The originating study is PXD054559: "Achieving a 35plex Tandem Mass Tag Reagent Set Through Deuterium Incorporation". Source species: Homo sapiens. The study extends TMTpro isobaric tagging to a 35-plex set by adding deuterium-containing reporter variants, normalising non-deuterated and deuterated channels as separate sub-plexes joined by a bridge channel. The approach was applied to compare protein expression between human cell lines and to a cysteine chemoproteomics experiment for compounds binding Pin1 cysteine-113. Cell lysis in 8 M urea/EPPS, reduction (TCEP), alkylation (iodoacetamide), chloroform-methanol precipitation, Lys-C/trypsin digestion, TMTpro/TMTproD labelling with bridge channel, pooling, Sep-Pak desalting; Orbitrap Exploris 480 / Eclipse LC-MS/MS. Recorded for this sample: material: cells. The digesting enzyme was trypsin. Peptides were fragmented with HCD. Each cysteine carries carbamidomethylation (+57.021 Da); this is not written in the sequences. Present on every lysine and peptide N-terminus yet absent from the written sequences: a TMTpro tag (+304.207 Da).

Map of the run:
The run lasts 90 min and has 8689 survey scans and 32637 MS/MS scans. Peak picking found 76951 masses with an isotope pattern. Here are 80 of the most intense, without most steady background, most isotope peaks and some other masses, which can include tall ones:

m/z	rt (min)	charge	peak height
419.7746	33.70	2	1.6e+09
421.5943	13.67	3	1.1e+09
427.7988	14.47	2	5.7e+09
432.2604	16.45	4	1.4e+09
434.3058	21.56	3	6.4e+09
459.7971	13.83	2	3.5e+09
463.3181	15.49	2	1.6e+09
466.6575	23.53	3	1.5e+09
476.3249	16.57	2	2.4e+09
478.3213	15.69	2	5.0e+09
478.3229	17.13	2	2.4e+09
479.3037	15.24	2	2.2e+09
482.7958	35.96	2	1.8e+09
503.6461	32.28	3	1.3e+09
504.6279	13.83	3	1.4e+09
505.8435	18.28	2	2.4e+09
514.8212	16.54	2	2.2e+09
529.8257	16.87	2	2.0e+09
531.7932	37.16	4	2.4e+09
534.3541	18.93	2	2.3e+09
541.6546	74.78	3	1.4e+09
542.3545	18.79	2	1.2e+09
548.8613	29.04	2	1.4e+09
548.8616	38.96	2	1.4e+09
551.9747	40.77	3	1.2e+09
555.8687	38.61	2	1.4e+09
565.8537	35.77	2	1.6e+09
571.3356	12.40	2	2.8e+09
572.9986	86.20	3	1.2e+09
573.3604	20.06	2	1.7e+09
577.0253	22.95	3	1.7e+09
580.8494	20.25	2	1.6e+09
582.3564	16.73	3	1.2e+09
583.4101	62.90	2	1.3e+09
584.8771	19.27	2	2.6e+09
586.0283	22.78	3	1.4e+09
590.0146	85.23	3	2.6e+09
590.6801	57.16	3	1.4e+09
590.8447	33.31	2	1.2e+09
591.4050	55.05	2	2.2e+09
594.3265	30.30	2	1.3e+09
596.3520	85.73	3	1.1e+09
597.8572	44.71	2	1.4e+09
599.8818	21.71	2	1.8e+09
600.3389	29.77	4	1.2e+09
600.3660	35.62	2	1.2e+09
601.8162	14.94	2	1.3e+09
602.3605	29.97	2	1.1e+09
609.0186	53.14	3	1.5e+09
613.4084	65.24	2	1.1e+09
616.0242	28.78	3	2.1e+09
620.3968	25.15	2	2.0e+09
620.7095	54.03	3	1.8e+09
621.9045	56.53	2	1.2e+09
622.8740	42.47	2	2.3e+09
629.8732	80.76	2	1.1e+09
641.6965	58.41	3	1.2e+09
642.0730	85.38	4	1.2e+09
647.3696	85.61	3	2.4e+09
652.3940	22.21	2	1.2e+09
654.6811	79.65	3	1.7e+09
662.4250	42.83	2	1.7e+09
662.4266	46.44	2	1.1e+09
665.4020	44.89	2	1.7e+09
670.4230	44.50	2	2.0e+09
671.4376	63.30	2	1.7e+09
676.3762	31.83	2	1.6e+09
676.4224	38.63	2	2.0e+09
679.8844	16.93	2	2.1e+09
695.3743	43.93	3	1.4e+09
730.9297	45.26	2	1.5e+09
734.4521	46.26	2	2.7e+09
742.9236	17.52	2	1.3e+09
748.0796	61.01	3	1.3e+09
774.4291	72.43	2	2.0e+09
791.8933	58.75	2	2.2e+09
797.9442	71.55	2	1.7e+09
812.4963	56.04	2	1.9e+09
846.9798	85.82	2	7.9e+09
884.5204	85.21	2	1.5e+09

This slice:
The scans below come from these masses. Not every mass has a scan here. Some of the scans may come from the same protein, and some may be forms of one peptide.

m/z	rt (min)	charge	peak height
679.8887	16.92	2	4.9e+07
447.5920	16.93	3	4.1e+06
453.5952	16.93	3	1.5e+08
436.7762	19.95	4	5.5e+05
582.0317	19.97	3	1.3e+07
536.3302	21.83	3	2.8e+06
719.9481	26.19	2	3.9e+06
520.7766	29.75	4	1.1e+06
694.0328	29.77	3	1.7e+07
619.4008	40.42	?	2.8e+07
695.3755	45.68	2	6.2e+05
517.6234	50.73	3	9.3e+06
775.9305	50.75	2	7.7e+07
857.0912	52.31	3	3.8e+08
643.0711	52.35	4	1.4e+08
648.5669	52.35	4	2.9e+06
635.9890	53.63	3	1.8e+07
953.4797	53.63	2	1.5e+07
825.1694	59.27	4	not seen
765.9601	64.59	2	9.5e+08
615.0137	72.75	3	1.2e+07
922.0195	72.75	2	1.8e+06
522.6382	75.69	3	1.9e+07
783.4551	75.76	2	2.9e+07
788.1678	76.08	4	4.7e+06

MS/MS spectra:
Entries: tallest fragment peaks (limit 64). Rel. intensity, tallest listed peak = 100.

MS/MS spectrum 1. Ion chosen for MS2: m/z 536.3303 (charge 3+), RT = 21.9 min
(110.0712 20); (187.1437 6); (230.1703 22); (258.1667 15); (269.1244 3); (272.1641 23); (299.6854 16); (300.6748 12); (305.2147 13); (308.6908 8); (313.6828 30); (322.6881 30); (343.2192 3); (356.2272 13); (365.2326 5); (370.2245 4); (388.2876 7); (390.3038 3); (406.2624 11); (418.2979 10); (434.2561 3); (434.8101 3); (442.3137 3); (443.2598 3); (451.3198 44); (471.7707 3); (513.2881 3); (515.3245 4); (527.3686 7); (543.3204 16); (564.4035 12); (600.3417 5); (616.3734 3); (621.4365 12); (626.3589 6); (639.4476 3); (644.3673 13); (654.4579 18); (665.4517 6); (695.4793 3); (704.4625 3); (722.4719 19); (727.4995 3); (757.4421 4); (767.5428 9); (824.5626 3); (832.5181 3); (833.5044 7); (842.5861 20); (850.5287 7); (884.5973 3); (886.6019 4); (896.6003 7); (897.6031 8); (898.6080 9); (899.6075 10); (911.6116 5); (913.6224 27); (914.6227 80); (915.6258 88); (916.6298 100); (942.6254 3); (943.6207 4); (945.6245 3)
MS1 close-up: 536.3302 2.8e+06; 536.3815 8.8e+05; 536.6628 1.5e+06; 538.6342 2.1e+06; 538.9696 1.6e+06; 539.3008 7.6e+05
Rank 1: THTIQGTIK
Est. probability: 99%
Alternative assignments: none close
From: Kinesin-like protein KIF20A (KIF20A, O95235)
Fragment ions: 110.0712 [Imm-H], 272.1641 [b(2)(2+)], 305.2147 [whole tag], 313.6828 [b(3)-H2O(2+)], 322.6881 [b(3)(2+)], 370.2245 [b(4)-H2O(2+)], 406.2624 [b(1)], 434.2561 [b(5)-H2O(2+)], 443.2598 [b(5)(2+)], 451.3198 [y(1)], 471.7707 [b(6)(2+)], 513.2881 [b(7)-H2O(2+)], 515.3245 [a(2)], 543.3204 [b(2)], 564.4035 [y(2)], 616.3734 [a(3)], 626.3589 [b(3)-H2O], 644.3673 [b(3)], 665.4517 [y(3)], 704.4625 [y(4)-H2O], 722.4719 [y(4)], 832.5181 [y(5)-H2O], 833.5044 [y(5)-NH3], 850.5287 [y(5)]

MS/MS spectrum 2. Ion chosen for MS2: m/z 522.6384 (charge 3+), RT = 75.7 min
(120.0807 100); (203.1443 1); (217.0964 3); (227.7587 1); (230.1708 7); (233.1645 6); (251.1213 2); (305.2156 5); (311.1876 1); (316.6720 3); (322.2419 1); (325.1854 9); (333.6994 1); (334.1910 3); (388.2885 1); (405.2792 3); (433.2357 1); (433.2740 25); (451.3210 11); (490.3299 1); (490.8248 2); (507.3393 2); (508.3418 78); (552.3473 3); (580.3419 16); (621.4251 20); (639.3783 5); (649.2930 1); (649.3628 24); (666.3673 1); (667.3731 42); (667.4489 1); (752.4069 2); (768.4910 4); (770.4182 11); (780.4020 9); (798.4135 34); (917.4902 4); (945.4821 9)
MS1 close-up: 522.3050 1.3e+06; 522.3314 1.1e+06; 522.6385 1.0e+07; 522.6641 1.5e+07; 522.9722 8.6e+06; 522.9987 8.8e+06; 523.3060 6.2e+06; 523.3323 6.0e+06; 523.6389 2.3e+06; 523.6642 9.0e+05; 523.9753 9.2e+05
Rank 1: QFSMFLGK
Est. probability: 99%
Alternative assignments: none close
From: Glutathione S-transferase Mu 3 (GSTM3, P21266)
Fragment ions: 120.0807 [Imm-F], 305.2156 [whole tag], 405.2792 [a(1)], 433.2740 [b(1)], 451.3210 [y(1)], 490.3299 [y(2)-H2O], 508.3418 [y(2)], 552.3473 [a(2)], 580.3419 [b(2)], 621.4251 [y(3)], 639.3783 [a(3)], 649.3628 [b(3)-H2O], 667.3731 [b(3)], 768.4910 [y(4)], 770.4182 [a(4)], 780.4020 [b(4)-H2O], 798.4135 [b(4)], 917.4902 [a(5)], 945.4821 [b(5)]

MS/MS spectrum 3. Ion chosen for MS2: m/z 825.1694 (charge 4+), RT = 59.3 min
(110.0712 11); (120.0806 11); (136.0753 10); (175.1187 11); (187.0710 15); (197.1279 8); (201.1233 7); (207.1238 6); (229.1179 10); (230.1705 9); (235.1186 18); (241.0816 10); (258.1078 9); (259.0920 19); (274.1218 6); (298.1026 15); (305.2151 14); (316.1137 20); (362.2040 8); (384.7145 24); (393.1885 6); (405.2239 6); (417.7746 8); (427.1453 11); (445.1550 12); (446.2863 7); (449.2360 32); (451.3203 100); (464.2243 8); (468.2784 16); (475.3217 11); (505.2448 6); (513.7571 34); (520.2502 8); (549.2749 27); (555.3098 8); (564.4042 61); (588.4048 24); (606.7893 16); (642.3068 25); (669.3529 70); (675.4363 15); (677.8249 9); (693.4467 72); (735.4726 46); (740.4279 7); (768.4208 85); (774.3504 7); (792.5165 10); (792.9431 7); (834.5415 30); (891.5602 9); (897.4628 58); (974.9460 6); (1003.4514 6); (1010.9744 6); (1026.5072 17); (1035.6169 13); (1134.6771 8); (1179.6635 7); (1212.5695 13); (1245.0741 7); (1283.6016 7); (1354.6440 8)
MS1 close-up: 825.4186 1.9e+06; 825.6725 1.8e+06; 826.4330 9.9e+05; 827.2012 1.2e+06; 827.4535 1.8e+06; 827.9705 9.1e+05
Rank 1: YSNVEEADAAMAASPHAVDGNTVELK
Est. probability: 99%
Alternative assignments: none close
From: Heterogeneous nuclear ribonucleoprotein A0 (HNRNPA0, Q13151)
Fragment ions: 110.0712 [Imm-H], 136.0753 [Imm-Y], 187.0710 [internal AD], 201.1233 [internal TV], 207.1238 [internal PH-CO], 229.1179 [internal VE], 235.1186 [internal PH], 241.0816 [internal EE-H2O], 258.1078 [internal ADA], 259.0920 [internal EE], 274.1218 [internal AAM], 298.1026 [internal EAD-H2O], 305.2151 [whole tag], 316.1137 [internal EAD], 393.1885 [internal ASPH], 405.2239 [internal PHAV], 445.1550 [internal EEAD], 451.3203 [y(1)], 468.2784 [b(1)], 520.2502 [internal PHAVD], 555.3098 [b(2)], 564.4042 [y(2)], 669.3529 [b(3)], 675.4363 [y(3)-H2O], 693.4467 [y(3)], 740.4279 [a(4)], 768.4208 [b(4)], 792.5165 [y(4)], 897.4628 [b(5)], 1026.5072 [b(6)], 1179.6635 [y(8)], 1212.5695 [b(8)], 1245.0741 [b(22)-NH3(2+)], 1283.6016 [b(9)], 1354.6440 [b(10)]

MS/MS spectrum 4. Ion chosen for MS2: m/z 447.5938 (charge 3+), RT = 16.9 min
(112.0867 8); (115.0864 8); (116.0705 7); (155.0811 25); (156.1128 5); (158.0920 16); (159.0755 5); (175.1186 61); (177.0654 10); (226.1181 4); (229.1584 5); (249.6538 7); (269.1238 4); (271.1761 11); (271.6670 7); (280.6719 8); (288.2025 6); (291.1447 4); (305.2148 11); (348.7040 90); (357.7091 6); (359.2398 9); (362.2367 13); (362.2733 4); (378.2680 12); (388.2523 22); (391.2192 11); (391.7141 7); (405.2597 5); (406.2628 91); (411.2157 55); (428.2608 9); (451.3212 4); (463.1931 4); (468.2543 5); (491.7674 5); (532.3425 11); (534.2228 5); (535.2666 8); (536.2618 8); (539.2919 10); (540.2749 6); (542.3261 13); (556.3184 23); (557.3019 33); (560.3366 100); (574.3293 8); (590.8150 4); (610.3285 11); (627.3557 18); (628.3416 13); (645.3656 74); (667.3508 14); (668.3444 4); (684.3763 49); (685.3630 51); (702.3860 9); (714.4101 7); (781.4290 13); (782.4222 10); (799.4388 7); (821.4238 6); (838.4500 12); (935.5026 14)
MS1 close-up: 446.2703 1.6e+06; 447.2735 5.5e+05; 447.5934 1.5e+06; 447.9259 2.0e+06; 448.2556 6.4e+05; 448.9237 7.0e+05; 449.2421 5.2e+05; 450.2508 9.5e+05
Rank 1: unidentified

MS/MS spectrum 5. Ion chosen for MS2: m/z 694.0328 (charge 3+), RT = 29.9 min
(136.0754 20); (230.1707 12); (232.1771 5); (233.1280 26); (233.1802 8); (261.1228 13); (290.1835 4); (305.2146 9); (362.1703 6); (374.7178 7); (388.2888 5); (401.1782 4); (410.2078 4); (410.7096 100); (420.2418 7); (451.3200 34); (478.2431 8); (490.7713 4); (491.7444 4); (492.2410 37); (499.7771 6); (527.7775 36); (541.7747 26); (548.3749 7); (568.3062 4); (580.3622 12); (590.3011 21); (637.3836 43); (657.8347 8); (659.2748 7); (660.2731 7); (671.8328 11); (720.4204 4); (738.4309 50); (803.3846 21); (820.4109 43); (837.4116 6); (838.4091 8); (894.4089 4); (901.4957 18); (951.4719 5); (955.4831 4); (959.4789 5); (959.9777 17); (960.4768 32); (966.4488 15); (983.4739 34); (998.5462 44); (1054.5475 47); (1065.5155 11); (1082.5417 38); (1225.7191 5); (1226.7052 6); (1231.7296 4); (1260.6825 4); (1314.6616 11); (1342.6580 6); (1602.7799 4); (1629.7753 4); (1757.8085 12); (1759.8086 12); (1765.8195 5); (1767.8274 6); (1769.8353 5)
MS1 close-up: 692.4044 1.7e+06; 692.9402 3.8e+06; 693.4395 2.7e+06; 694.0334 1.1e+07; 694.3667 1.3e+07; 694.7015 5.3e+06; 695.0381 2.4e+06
Rank 1: DREDYVPYTGEK
Est. probability: 99%
Alternative assignments: none close
From: Tropomodulin-3 (TMOD3, Q9NYL9)
Fragment ions: 136.0754 [Imm-Y], 233.1280 [internal PY-CO], 261.1228 [internal PY], 305.2146 [whole tag], 362.1703 [internal PYT], 401.1782 [internal RED], 410.7096 [b(4)(2+)], 420.2418 [b(1)], 451.3200 [y(1)], 490.7713 [y(6)-H2O(2+)], 492.2410 [b(5)(2+)], 499.7771 [y(6)(2+)], 541.7747 [b(6)(2+)], 580.3622 [y(2)], 590.3011 [b(7)(2+)], 637.3836 [y(3)], 671.8328 [b(8)(2+)], 720.4204 [y(4)-H2O], 738.4309 [y(4)], 803.3846 [b(4)-NH3], 820.4109 [b(4)], 901.4957 [y(5)], 955.4831 [a(5)], 966.4488 [b(5)-NH3], 983.4739 [b(5)], 998.5462 [y(6)], 1054.5475 [a(6)], 1065.5155 [b(6)-NH3], 1082.5417 [b(6)], 1260.6825 [y(8)], 1314.6616 [a(8)], 1342.6580 [b(8)], 1629.7753 [b(11)]

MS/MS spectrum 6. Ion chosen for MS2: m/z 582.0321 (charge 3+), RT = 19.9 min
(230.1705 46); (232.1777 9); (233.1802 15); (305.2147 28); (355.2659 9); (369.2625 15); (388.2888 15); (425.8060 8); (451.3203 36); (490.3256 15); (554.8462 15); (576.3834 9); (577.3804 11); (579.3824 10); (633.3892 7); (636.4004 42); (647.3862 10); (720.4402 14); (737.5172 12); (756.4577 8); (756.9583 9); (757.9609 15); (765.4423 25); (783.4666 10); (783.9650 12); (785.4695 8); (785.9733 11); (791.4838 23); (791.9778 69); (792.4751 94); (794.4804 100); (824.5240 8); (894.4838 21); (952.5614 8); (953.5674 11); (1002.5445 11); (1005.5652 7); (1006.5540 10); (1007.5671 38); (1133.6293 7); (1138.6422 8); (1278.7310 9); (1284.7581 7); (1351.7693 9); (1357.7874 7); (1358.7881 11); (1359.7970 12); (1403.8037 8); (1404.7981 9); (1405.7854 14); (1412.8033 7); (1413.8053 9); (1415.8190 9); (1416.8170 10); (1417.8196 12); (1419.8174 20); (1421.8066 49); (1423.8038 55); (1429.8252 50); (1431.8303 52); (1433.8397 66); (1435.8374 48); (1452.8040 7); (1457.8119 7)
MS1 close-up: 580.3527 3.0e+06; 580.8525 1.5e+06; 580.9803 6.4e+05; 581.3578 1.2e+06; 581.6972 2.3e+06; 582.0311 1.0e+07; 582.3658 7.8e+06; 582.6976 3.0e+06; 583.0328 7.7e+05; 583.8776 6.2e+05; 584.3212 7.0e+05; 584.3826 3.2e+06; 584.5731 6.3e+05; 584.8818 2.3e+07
Rank 1: KLEEGQK
Est. probability: 85%
Alternative assignments: KIEEGQK (confidence 10%)
Leucine and isoleucine cannot be told apart here.
From: Kinesin-like protein KIF20A (KIF20A, O95235) (or a close relative)
Fragment ions (top candidate): 305.2147 [whole tag], 369.2625 [b(1)(2+)], 425.8060 [b(2)(2+)], 451.3203 [y(1)], 490.3256 [b(3)(2+)], 554.8462 [b(4)(2+)], 579.3824 [y(2)], 636.4004 [y(3)], 647.3862 [b(6)(2+)], 737.5172 [b(1)], 765.4423 [y(4)], 894.4838 [y(5)], 1007.5671 [y(6)]

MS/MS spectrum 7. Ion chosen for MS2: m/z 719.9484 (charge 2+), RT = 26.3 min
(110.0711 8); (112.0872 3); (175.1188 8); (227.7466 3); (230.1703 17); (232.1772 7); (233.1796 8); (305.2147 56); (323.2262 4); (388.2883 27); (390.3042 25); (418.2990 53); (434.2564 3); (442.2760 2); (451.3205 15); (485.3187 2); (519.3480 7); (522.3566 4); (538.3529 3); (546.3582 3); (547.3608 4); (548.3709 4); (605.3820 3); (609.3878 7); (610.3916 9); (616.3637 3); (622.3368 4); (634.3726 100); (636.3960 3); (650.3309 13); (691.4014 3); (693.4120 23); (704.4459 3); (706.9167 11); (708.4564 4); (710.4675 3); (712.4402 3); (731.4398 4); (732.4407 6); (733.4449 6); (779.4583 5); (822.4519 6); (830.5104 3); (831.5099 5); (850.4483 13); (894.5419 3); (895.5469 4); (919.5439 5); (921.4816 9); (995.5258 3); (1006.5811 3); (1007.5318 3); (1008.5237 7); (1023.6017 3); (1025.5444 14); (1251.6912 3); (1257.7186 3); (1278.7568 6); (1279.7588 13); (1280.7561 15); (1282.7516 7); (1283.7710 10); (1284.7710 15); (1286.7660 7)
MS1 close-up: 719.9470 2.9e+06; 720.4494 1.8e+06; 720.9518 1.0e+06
Rank 1: LQGQVSAK
Est. probability: 98%
Alternative assignments: none close
From: Kinesin-like protein KIF20A (KIF20A, O95235)
Fragment ions: 305.2147 [whole tag], 390.3042 [a(1)], 418.2990 [b(1)], 451.3205 [y(1)], 522.3566 [y(2)], 546.3582 [b(2)], 609.3878 [y(3)], 708.4564 [y(4)], 731.4398 [b(4)], 830.5104 [b(5)]

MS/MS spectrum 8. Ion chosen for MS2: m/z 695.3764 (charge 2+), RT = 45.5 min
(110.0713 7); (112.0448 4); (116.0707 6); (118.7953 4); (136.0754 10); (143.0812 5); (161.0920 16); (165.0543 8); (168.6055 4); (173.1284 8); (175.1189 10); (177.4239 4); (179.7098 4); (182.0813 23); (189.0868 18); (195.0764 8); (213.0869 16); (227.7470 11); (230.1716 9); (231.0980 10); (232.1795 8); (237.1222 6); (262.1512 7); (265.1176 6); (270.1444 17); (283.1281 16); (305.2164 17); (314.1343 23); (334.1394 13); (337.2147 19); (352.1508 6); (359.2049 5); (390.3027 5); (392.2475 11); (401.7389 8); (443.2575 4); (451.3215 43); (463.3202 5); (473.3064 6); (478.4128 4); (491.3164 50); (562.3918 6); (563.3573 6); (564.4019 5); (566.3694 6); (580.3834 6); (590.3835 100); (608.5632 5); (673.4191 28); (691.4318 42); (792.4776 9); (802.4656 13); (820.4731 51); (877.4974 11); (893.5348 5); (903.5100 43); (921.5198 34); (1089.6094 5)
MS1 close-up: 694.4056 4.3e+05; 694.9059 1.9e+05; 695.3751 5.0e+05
Rank 1: SVVTETVSTY
Est. probability: 99%
Alternative assignments: none close
From: Transcription initiation factor TFIID subunit 3 (TAF3, Q5VWG9)
Fragment ions: 136.0754 [Imm-Y], 161.0920 [internal ST-CO], 182.0813 [y(1)], 189.0868 [internal ST], 213.0869 [internal TE-H2O], 231.0980 [internal TE], 265.1176 [y(2)-H2O], 283.1281 [y(2)], 305.2164 [whole tag], 352.1508 [y(3)-H2O], 392.2475 [b(1)], 463.3202 [a(2)], 473.3064 [b(2)-H2O], 491.3164 [b(2)], 562.3918 [a(3)], 590.3835 [b(3)], 673.4191 [b(4)-H2O], 691.4318 [b(4)], 792.4776 [a(5)], 802.4656 [b(5)-H2O], 820.4731 [b(5)], 903.5100 [b(6)-H2O], 921.5198 [b(6)], 1089.6094 [b(8)-H2O]

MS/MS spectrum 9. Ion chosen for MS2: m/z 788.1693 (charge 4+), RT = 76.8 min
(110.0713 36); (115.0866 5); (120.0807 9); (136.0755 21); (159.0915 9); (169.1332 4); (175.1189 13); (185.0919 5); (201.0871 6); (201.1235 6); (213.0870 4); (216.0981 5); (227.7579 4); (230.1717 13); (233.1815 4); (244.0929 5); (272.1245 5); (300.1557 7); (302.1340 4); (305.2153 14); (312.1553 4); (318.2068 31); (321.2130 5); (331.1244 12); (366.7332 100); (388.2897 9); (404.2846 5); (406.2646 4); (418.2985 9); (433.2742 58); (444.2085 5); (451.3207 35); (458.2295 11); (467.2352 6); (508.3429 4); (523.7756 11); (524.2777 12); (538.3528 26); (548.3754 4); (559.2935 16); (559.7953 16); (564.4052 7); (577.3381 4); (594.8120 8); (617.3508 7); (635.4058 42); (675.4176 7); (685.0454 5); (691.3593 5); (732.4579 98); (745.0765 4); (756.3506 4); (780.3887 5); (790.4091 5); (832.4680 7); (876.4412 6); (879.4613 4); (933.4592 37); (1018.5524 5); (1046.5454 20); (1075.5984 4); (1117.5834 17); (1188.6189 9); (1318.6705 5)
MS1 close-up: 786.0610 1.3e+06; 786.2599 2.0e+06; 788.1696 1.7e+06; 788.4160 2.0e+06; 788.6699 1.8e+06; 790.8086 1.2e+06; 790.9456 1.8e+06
Rank 1: QPSGDSGLAAETSAISQDLEGVPPSK
Est. probability: 90%
Alternative assignments: none close
From: B-cell CLL/lymphoma 7 protein family member A (BCL7A, Q4VC05)
Fragment ions: 185.0919 [internal PS], 201.0871 [internal AE], 201.1235 [internal IS], 216.0981 [internal SQ], 244.0929 [internal QD], 272.1245 [internal AAE], 300.1557 [internal LEG], 302.1340 [internal AET], 305.2153 [whole tag], 318.2068 [y(3)(2+)], 331.1244 [internal SQD], 366.7332 [y(4)(2+)], 433.2742 [b(1)], 444.2085 [internal ISQD], 451.3207 [y(1)], 538.3528 [y(2)], 635.4058 [y(3)], 732.4579 [y(4)], 876.4412 [b(6)], 933.4592 [b(7)], 1018.5524 [a(8)], 1046.5454 [b(8)], 1117.5834 [b(9)], 1188.6189 [b(10)]

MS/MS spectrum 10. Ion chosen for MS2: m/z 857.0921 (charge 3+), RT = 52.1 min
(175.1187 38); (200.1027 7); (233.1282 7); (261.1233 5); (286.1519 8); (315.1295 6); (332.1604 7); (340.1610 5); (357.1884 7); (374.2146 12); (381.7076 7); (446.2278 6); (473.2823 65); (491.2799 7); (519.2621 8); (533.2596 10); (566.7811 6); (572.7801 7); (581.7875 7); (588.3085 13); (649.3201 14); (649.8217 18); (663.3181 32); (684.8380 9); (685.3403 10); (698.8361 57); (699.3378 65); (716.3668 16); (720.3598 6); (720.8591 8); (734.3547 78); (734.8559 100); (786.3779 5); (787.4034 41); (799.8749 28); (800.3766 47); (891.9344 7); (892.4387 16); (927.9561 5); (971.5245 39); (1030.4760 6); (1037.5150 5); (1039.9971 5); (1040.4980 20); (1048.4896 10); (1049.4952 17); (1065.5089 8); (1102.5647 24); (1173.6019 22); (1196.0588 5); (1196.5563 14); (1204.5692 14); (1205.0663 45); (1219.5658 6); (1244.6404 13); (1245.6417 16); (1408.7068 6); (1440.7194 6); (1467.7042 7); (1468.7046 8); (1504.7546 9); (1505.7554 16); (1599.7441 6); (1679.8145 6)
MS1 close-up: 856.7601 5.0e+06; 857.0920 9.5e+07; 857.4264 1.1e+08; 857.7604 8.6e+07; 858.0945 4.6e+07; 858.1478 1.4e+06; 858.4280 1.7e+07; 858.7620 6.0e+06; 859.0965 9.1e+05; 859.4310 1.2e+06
Rank 1: ADRDESSPYAAMLAAQDVAQR
Est. probability: 99%
Alternative assignments: none close
From: Small ribosomal subunit protein uS11 (RPS14, P62263)
Fragment ions: 175.1187 [y(1)], 200.1027 [internal AQ], 233.1282 [internal PY-CO], 261.1233 [internal PY], 286.1519 [y(2)-NH3], 315.1295 [internal AQD], 332.1604 [internal PYA], 357.1884 [y(3)-NH3], 374.2146 [y(3)], 381.7076 [b(4)(2+)], 446.2278 [b(5)(2+)], 473.2823 [y(4)], 491.2799 [b(2)], 533.2596 [b(7)(2+)], 572.7801 [b(8)-H2O(2+)], 581.7875 [b(8)(2+)], 588.3085 [y(5)], 663.3181 [b(9)(2+)], 698.8361 [b(10)(2+)], 699.3378 [y(6)-NH3], 716.3668 [y(6)], 734.3547 [b(11)(2+)], 734.8559 [b(11)(2+) isotope], 787.4034 [y(7)], 799.8749 [b(12)(2+)], 800.3766 [b(12)(2+) isotope], 891.9344 [b(14)(2+)], 971.5245 [y(9)], 1037.5150 [a(7)], 1039.9971 [y(19)(2+)], 1048.4896 [b(7)-NH3], 1065.5089 [b(7)], 1102.5647 [y(10)], 1173.6019 [y(11)], 1244.6404 [y(12)], 1245.6417 [y(12) isotope], 1467.7042 [b(11)], 1468.7046 [b(11) isotope], 1504.7546 [y(14)], 1505.7554 [y(14) isotope]

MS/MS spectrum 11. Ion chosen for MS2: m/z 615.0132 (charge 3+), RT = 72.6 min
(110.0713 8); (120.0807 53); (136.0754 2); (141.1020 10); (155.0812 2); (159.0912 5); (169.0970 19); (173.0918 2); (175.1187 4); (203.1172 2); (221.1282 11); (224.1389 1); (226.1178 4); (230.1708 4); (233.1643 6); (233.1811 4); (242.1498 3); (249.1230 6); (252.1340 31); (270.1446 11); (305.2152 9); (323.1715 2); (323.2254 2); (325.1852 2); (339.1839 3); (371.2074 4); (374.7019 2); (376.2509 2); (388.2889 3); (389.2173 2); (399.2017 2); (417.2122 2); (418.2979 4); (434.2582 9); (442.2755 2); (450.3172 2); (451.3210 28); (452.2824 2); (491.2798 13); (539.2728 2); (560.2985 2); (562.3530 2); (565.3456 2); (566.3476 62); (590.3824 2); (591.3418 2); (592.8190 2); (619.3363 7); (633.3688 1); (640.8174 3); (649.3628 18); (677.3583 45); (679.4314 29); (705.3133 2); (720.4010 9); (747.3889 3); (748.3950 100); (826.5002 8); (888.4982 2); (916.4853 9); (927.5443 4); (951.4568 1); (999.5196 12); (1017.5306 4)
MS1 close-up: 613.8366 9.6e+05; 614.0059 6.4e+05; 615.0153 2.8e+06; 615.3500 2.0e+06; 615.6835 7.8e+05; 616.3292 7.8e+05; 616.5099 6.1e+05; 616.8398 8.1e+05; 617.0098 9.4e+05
Rank 1: EGWAPATFIDK
Est. probability: 99%
Alternative assignments: none close
From: SH3 and PX domain-containing protein 2B (SH3PXD2B, A1X283)
Fragment ions: 120.0807 [Imm-F], 141.1020 [internal AP-CO], 155.0812 [internal AT-H2O], 159.0912 [Imm-W], 169.0970 [internal AP], 173.0918 [internal AT], 221.1282 [internal TF-CO], 249.1230 [internal TF], 252.1340 [internal PAT-H2O], 270.1446 [internal PAT], 305.2152 [whole tag], 417.2122 [internal PATF], 434.2582 [b(1)], 451.3210 [y(1)], 491.2798 [b(2)], 566.3476 [y(2)], 649.3628 [a(3)], 677.3583 [b(3)], 679.4314 [y(3)], 720.4010 [a(4)], 748.3950 [b(4)], 826.5002 [y(4)], 916.4853 [b(6)], 927.5443 [y(5)], 999.5196 [b(7)-H2O], 1017.5306 [b(7)]

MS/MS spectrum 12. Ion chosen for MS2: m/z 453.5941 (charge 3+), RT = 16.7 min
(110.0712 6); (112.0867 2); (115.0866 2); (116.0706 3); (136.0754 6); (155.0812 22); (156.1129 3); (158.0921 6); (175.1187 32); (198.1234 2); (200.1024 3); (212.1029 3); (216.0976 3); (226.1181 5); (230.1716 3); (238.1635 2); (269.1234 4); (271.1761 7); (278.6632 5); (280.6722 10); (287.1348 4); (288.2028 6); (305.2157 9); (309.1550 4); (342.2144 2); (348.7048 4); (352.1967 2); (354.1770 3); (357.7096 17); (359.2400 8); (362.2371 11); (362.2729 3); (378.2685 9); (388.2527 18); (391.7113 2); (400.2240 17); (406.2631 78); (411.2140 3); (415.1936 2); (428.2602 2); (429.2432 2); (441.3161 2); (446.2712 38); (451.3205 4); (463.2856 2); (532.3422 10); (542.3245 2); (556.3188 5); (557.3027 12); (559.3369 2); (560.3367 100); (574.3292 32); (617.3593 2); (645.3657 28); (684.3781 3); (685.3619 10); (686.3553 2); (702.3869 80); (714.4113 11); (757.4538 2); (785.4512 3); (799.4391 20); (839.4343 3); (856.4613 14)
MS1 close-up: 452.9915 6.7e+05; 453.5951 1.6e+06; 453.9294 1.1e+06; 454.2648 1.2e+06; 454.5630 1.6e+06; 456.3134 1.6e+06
Rank 1: TPGPGAQSALR
Est. probability: 99%
Alternative assignments: none close
From: Small ribosomal subunit protein uS11 (RPS14, P62263)
Fragment ions: 112.0867 [Imm-R-NH3], 155.0812 [internal PG], 158.0921 [y(1)-NH3], 175.1187 [y(1)], 200.1024 [internal AQ], 212.1029 [internal GPG], 216.0976 [internal QS], 226.1181 [internal PGA], 269.1234 [internal AQS-H2O], 271.1761 [y(2)-NH3], 278.6632 [y(5)-H2O(2+)], 287.1348 [internal AQS], 288.2028 [y(2)], 305.2157 [whole tag], 309.1550 [internal PGPG], 342.2144 [y(3)-NH3], 354.1770 [internal PGAQ], 359.2400 [y(3)], 378.2685 [a(1)], 391.7113 [y(8)-NH3(2+)], 400.2240 [y(8)(2+)], 406.2631 [b(1)], 428.2602 [y(4)-H2O], 429.2432 [y(4)-NH3], 446.2712 [y(4)], 532.3422 [a(3)], 542.3245 [b(3)-H2O], 556.3188 [y(5)-H2O], 557.3027 [y(5)-NH3], 560.3367 [b(3)], 574.3292 [y(5)], 645.3657 [y(6)], 684.3781 [y(7)-H2O], 685.3619 [y(7)-NH3], 702.3869 [y(7)], 714.4113 [b(5)], 757.4538 [a(6)], 785.4512 [b(6)], 799.4391 [y(8)], 839.4343 [y(9)-NH3], 856.4613 [y(9)]

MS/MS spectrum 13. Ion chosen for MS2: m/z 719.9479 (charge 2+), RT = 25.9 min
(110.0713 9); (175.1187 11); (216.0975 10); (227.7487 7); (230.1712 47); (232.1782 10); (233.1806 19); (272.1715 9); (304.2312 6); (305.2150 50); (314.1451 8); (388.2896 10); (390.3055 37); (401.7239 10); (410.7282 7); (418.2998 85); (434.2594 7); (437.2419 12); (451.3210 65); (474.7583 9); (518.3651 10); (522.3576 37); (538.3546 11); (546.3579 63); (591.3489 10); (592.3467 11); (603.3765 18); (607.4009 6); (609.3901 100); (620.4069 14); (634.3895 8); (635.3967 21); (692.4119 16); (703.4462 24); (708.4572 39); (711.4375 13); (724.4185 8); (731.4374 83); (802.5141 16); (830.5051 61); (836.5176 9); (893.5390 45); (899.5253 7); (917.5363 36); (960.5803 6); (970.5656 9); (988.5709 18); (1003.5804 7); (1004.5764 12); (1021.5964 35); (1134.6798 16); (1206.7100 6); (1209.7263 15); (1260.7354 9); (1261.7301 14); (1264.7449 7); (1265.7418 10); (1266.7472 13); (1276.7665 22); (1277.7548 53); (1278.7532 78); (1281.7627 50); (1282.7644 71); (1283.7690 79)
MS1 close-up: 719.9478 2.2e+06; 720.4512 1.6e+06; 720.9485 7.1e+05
Same precursor as scan 7 and at about the same time. Shared peaks include that scan's b(1), b(2), b(4), b(5), y(1), y(2), y(3) and y(4).
Rank 1: LQGQVSAK
Est. probability: 99%
Alternative assignments: none close
From: Kinesin-like protein KIF20A (KIF20A, O95235)
Fragment ions: 305.2150 [whole tag], 314.1451 [internal QGQ], 390.3055 [a(1)], 418.2998 [b(1)], 451.3210 [y(1)], 518.3651 [a(2)], 522.3576 [y(2)], 546.3579 [b(2)], 603.3765 [b(3)], 609.3901 [y(3)], 703.4462 [a(4)], 708.4572 [y(4)], 711.4375 [p-NH3(2+)], 731.4374 [b(4)], 802.5141 [a(5)], 830.5051 [b(5)], 836.5176 [y(5)], 893.5390 [y(6)], 899.5253 [b(6)-H2O], 917.5363 [b(6)], 960.5803 [a(7)], 970.5656 [b(7)-H2O], 988.5709 [b(7)], 1003.5804 [y(7)-H2O], 1004.5764 [y(7)-NH3], 1021.5964 [y(7)]

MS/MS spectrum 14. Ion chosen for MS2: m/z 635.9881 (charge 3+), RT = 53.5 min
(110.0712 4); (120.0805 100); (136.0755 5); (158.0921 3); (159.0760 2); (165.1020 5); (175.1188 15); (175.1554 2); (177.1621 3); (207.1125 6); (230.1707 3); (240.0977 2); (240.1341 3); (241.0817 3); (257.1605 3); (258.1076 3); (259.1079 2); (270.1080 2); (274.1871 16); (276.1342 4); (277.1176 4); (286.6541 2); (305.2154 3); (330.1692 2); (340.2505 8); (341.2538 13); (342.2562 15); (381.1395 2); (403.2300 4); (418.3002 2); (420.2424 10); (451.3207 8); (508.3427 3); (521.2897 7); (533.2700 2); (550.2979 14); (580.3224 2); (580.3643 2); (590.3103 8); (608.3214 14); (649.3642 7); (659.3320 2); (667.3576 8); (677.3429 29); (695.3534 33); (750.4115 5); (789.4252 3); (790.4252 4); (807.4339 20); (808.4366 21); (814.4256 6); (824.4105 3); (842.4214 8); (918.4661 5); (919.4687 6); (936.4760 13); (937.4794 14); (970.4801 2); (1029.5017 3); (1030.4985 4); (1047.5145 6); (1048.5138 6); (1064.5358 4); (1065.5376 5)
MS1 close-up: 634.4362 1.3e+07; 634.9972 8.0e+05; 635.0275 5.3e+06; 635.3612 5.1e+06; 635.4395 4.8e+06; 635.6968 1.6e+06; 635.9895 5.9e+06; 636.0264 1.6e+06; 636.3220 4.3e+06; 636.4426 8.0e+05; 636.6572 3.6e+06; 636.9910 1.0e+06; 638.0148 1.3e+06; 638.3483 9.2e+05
Rank 1: DTSSFQEGTVFEVR
Est. probability: 99%
Alternative assignments: none close
From: SH3 and PX domain-containing protein 2B (SH3PXD2B, A1X283)
Fragment ions: 120.0805 [Imm-F], 158.0921 [y(1)-NH3], 159.0760 [internal GT], 175.1188 [y(1)], 240.0977 [internal QE-H2O], 257.1605 [y(2)-NH3], 258.1076 [internal QE], 259.1079 [internal FE-H2O], 274.1871 [y(2)], 276.1342 [internal FQ], 277.1176 [internal FE], 305.2154 [whole tag], 403.2300 [y(3)], 420.2424 [b(1)], 521.2897 [b(2)], 533.2700 [y(4)-NH3], 550.2979 [y(4)], 580.3224 [a(3)], 590.3103 [b(3)-H2O], 608.3214 [b(3)], 649.3642 [y(5)], 667.3576 [a(4)], 677.3429 [b(4)-H2O], 695.3534 [b(4)], 750.4115 [y(6)], 789.4252 [y(7)-H2O], 807.4339 [y(7)], 808.4366 [y(7) isotope], 814.4256 [a(5)], 824.4105 [b(5)-H2O], 842.4214 [b(5)], 918.4661 [y(8)-H2O], 936.4760 [y(8)], 937.4794 [y(8) isotope], 970.4801 [b(6)], 1047.5145 [y(9)-NH3], 1048.5138 [y(9)-NH3 isotope], 1064.5358 [y(9)]

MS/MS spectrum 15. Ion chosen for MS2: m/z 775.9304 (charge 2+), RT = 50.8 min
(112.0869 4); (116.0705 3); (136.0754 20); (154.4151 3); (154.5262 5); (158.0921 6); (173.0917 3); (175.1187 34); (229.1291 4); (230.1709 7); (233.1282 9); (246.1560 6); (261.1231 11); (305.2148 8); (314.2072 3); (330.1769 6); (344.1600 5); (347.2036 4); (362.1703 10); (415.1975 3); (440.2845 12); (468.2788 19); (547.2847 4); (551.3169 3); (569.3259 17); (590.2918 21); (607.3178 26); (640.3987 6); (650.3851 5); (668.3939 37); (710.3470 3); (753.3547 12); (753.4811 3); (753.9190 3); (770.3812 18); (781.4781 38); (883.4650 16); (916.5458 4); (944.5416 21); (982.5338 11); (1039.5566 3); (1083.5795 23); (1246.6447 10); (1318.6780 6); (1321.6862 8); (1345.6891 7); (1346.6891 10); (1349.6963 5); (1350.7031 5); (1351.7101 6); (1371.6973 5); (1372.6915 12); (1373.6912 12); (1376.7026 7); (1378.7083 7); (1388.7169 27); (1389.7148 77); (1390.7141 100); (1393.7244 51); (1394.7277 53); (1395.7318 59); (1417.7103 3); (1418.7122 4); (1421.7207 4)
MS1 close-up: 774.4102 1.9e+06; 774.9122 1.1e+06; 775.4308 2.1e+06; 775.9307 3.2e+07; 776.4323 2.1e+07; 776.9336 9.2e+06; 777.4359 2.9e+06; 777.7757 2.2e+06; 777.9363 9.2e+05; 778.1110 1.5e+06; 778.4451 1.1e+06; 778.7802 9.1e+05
Rank 1: YTVIYPYTAR
Est. probability: 99%
Alternative assignments: none close
From: SH3 and PX domain-containing protein 2B (SH3PXD2B, A1X283)
Fragment ions: 112.0869 [Imm-R-NH3], 136.0754 [Imm-Y], 158.0921 [y(1)-NH3], 175.1187 [y(1)], 229.1291 [y(2)-NH3], 246.1560 [y(2)], 305.2148 [whole tag], 314.2072 [internal TVI], 330.1769 [y(3)-NH3], 344.1600 [internal PYT-H2O], 347.2036 [y(3)], 362.1703 [internal PYT], 440.2845 [a(1)], 468.2788 [b(1)], 551.3169 [b(2)-H2O], 569.3259 [b(2)], 590.2918 [y(5)-NH3], 607.3178 [y(5)], 640.3987 [a(3)], 650.3851 [b(3)-H2O], 668.3939 [b(3)], 753.3547 [y(6)-NH3], 753.4811 [a(4)], 770.3812 [y(6)], 781.4781 [b(4)], 883.4650 [y(7)], 916.5458 [a(5)], 944.5416 [b(5)], 982.5338 [y(8)], 1083.5795 [y(9)]

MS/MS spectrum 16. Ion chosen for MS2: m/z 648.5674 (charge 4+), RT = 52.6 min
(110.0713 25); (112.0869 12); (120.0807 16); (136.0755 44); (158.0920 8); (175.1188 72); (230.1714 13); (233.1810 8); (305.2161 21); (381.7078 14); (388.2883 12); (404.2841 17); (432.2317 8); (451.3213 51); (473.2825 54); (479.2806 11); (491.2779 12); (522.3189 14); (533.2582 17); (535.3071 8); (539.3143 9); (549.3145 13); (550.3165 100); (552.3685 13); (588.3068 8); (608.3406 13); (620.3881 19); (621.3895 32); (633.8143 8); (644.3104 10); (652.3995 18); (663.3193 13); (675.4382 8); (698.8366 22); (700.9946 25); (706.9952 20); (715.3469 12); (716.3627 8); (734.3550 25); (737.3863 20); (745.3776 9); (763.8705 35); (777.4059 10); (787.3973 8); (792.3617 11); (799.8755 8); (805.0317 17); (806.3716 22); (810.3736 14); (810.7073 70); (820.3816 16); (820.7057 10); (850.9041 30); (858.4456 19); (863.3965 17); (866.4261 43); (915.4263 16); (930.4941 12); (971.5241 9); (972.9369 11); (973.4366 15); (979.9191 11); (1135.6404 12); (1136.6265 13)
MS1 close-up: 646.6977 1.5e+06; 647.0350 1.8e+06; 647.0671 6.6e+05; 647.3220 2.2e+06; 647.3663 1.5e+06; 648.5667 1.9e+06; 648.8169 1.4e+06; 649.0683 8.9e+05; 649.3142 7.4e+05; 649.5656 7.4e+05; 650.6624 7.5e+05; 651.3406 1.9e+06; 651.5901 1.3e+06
Rank 1: none found

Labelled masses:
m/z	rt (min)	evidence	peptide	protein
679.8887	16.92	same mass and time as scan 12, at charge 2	TPGPGAQSALR	RPS14
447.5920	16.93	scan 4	unknown	-
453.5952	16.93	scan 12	TPGPGAQSALR	RPS14
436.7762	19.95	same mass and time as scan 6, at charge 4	KLEEGQK	KIF20A (or a close relative)
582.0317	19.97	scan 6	KLEEGQK	KIF20A (or a close relative)
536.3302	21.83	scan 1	THTIQGTIK	KIF20A
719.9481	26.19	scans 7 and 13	LQGQVSAK	KIF20A
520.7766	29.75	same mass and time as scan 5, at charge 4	DREDYVPYTGEK	TMOD3
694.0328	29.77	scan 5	DREDYVPYTGEK	TMOD3
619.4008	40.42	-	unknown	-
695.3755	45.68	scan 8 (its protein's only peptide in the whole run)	SVVTETVSTY	TAF3 (rests on one peptide)
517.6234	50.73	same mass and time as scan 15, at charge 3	YTVIYPYTAR	SH3PXD2B
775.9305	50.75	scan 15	YTVIYPYTAR	SH3PXD2B
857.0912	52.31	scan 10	ADRDESSPYAAMLAAQDVAQR	RPS14
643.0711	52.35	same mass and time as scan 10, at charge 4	ADRDESSPYAAMLAAQDVAQR	RPS14
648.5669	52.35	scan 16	unknown	-
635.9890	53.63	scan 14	DTSSFQEGTVFEVR	SH3PXD2B
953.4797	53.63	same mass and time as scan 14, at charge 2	DTSSFQEGTVFEVR	SH3PXD2B
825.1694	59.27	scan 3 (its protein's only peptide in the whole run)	YSNVEEADAAMAASPHAVDGNTVELK	HNRNPA0 (rests on one peptide)
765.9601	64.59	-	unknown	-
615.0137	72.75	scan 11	EGWAPATFIDK	SH3PXD2B
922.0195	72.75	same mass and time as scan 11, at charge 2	EGWAPATFIDK	SH3PXD2B
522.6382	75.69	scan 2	QFSMFLGK	GSTM3
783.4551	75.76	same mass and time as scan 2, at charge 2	QFSMFLGK	GSTM3
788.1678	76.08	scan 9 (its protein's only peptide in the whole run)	QPSGDSGLAAETSAISQDLEGVPPSK	BCL7A (rests on one peptide)

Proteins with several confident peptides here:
- Scans 1, 6, 7 and 13: 3 peptides of Kinesin-like protein KIF20A (KIF20A, O95235). These scans cover residues 167-175, 733-739 and 820-827 of its 890 residues. 1 of the peptides could also come from a close relative.
- Scans 10 and 12: 2 peptides of Small ribosomal subunit protein uS11 (RPS14, P62263). These scans cover residues 64-84 and 107-117 of its 151 residues.
- Scans 11, 14 and 15: 3 peptides of SH3 and PX domain-containing protein 2B (SH3PXD2B, A1X283). These scans cover residues 226-235, 414-424 and 866-879 of its 911 residues.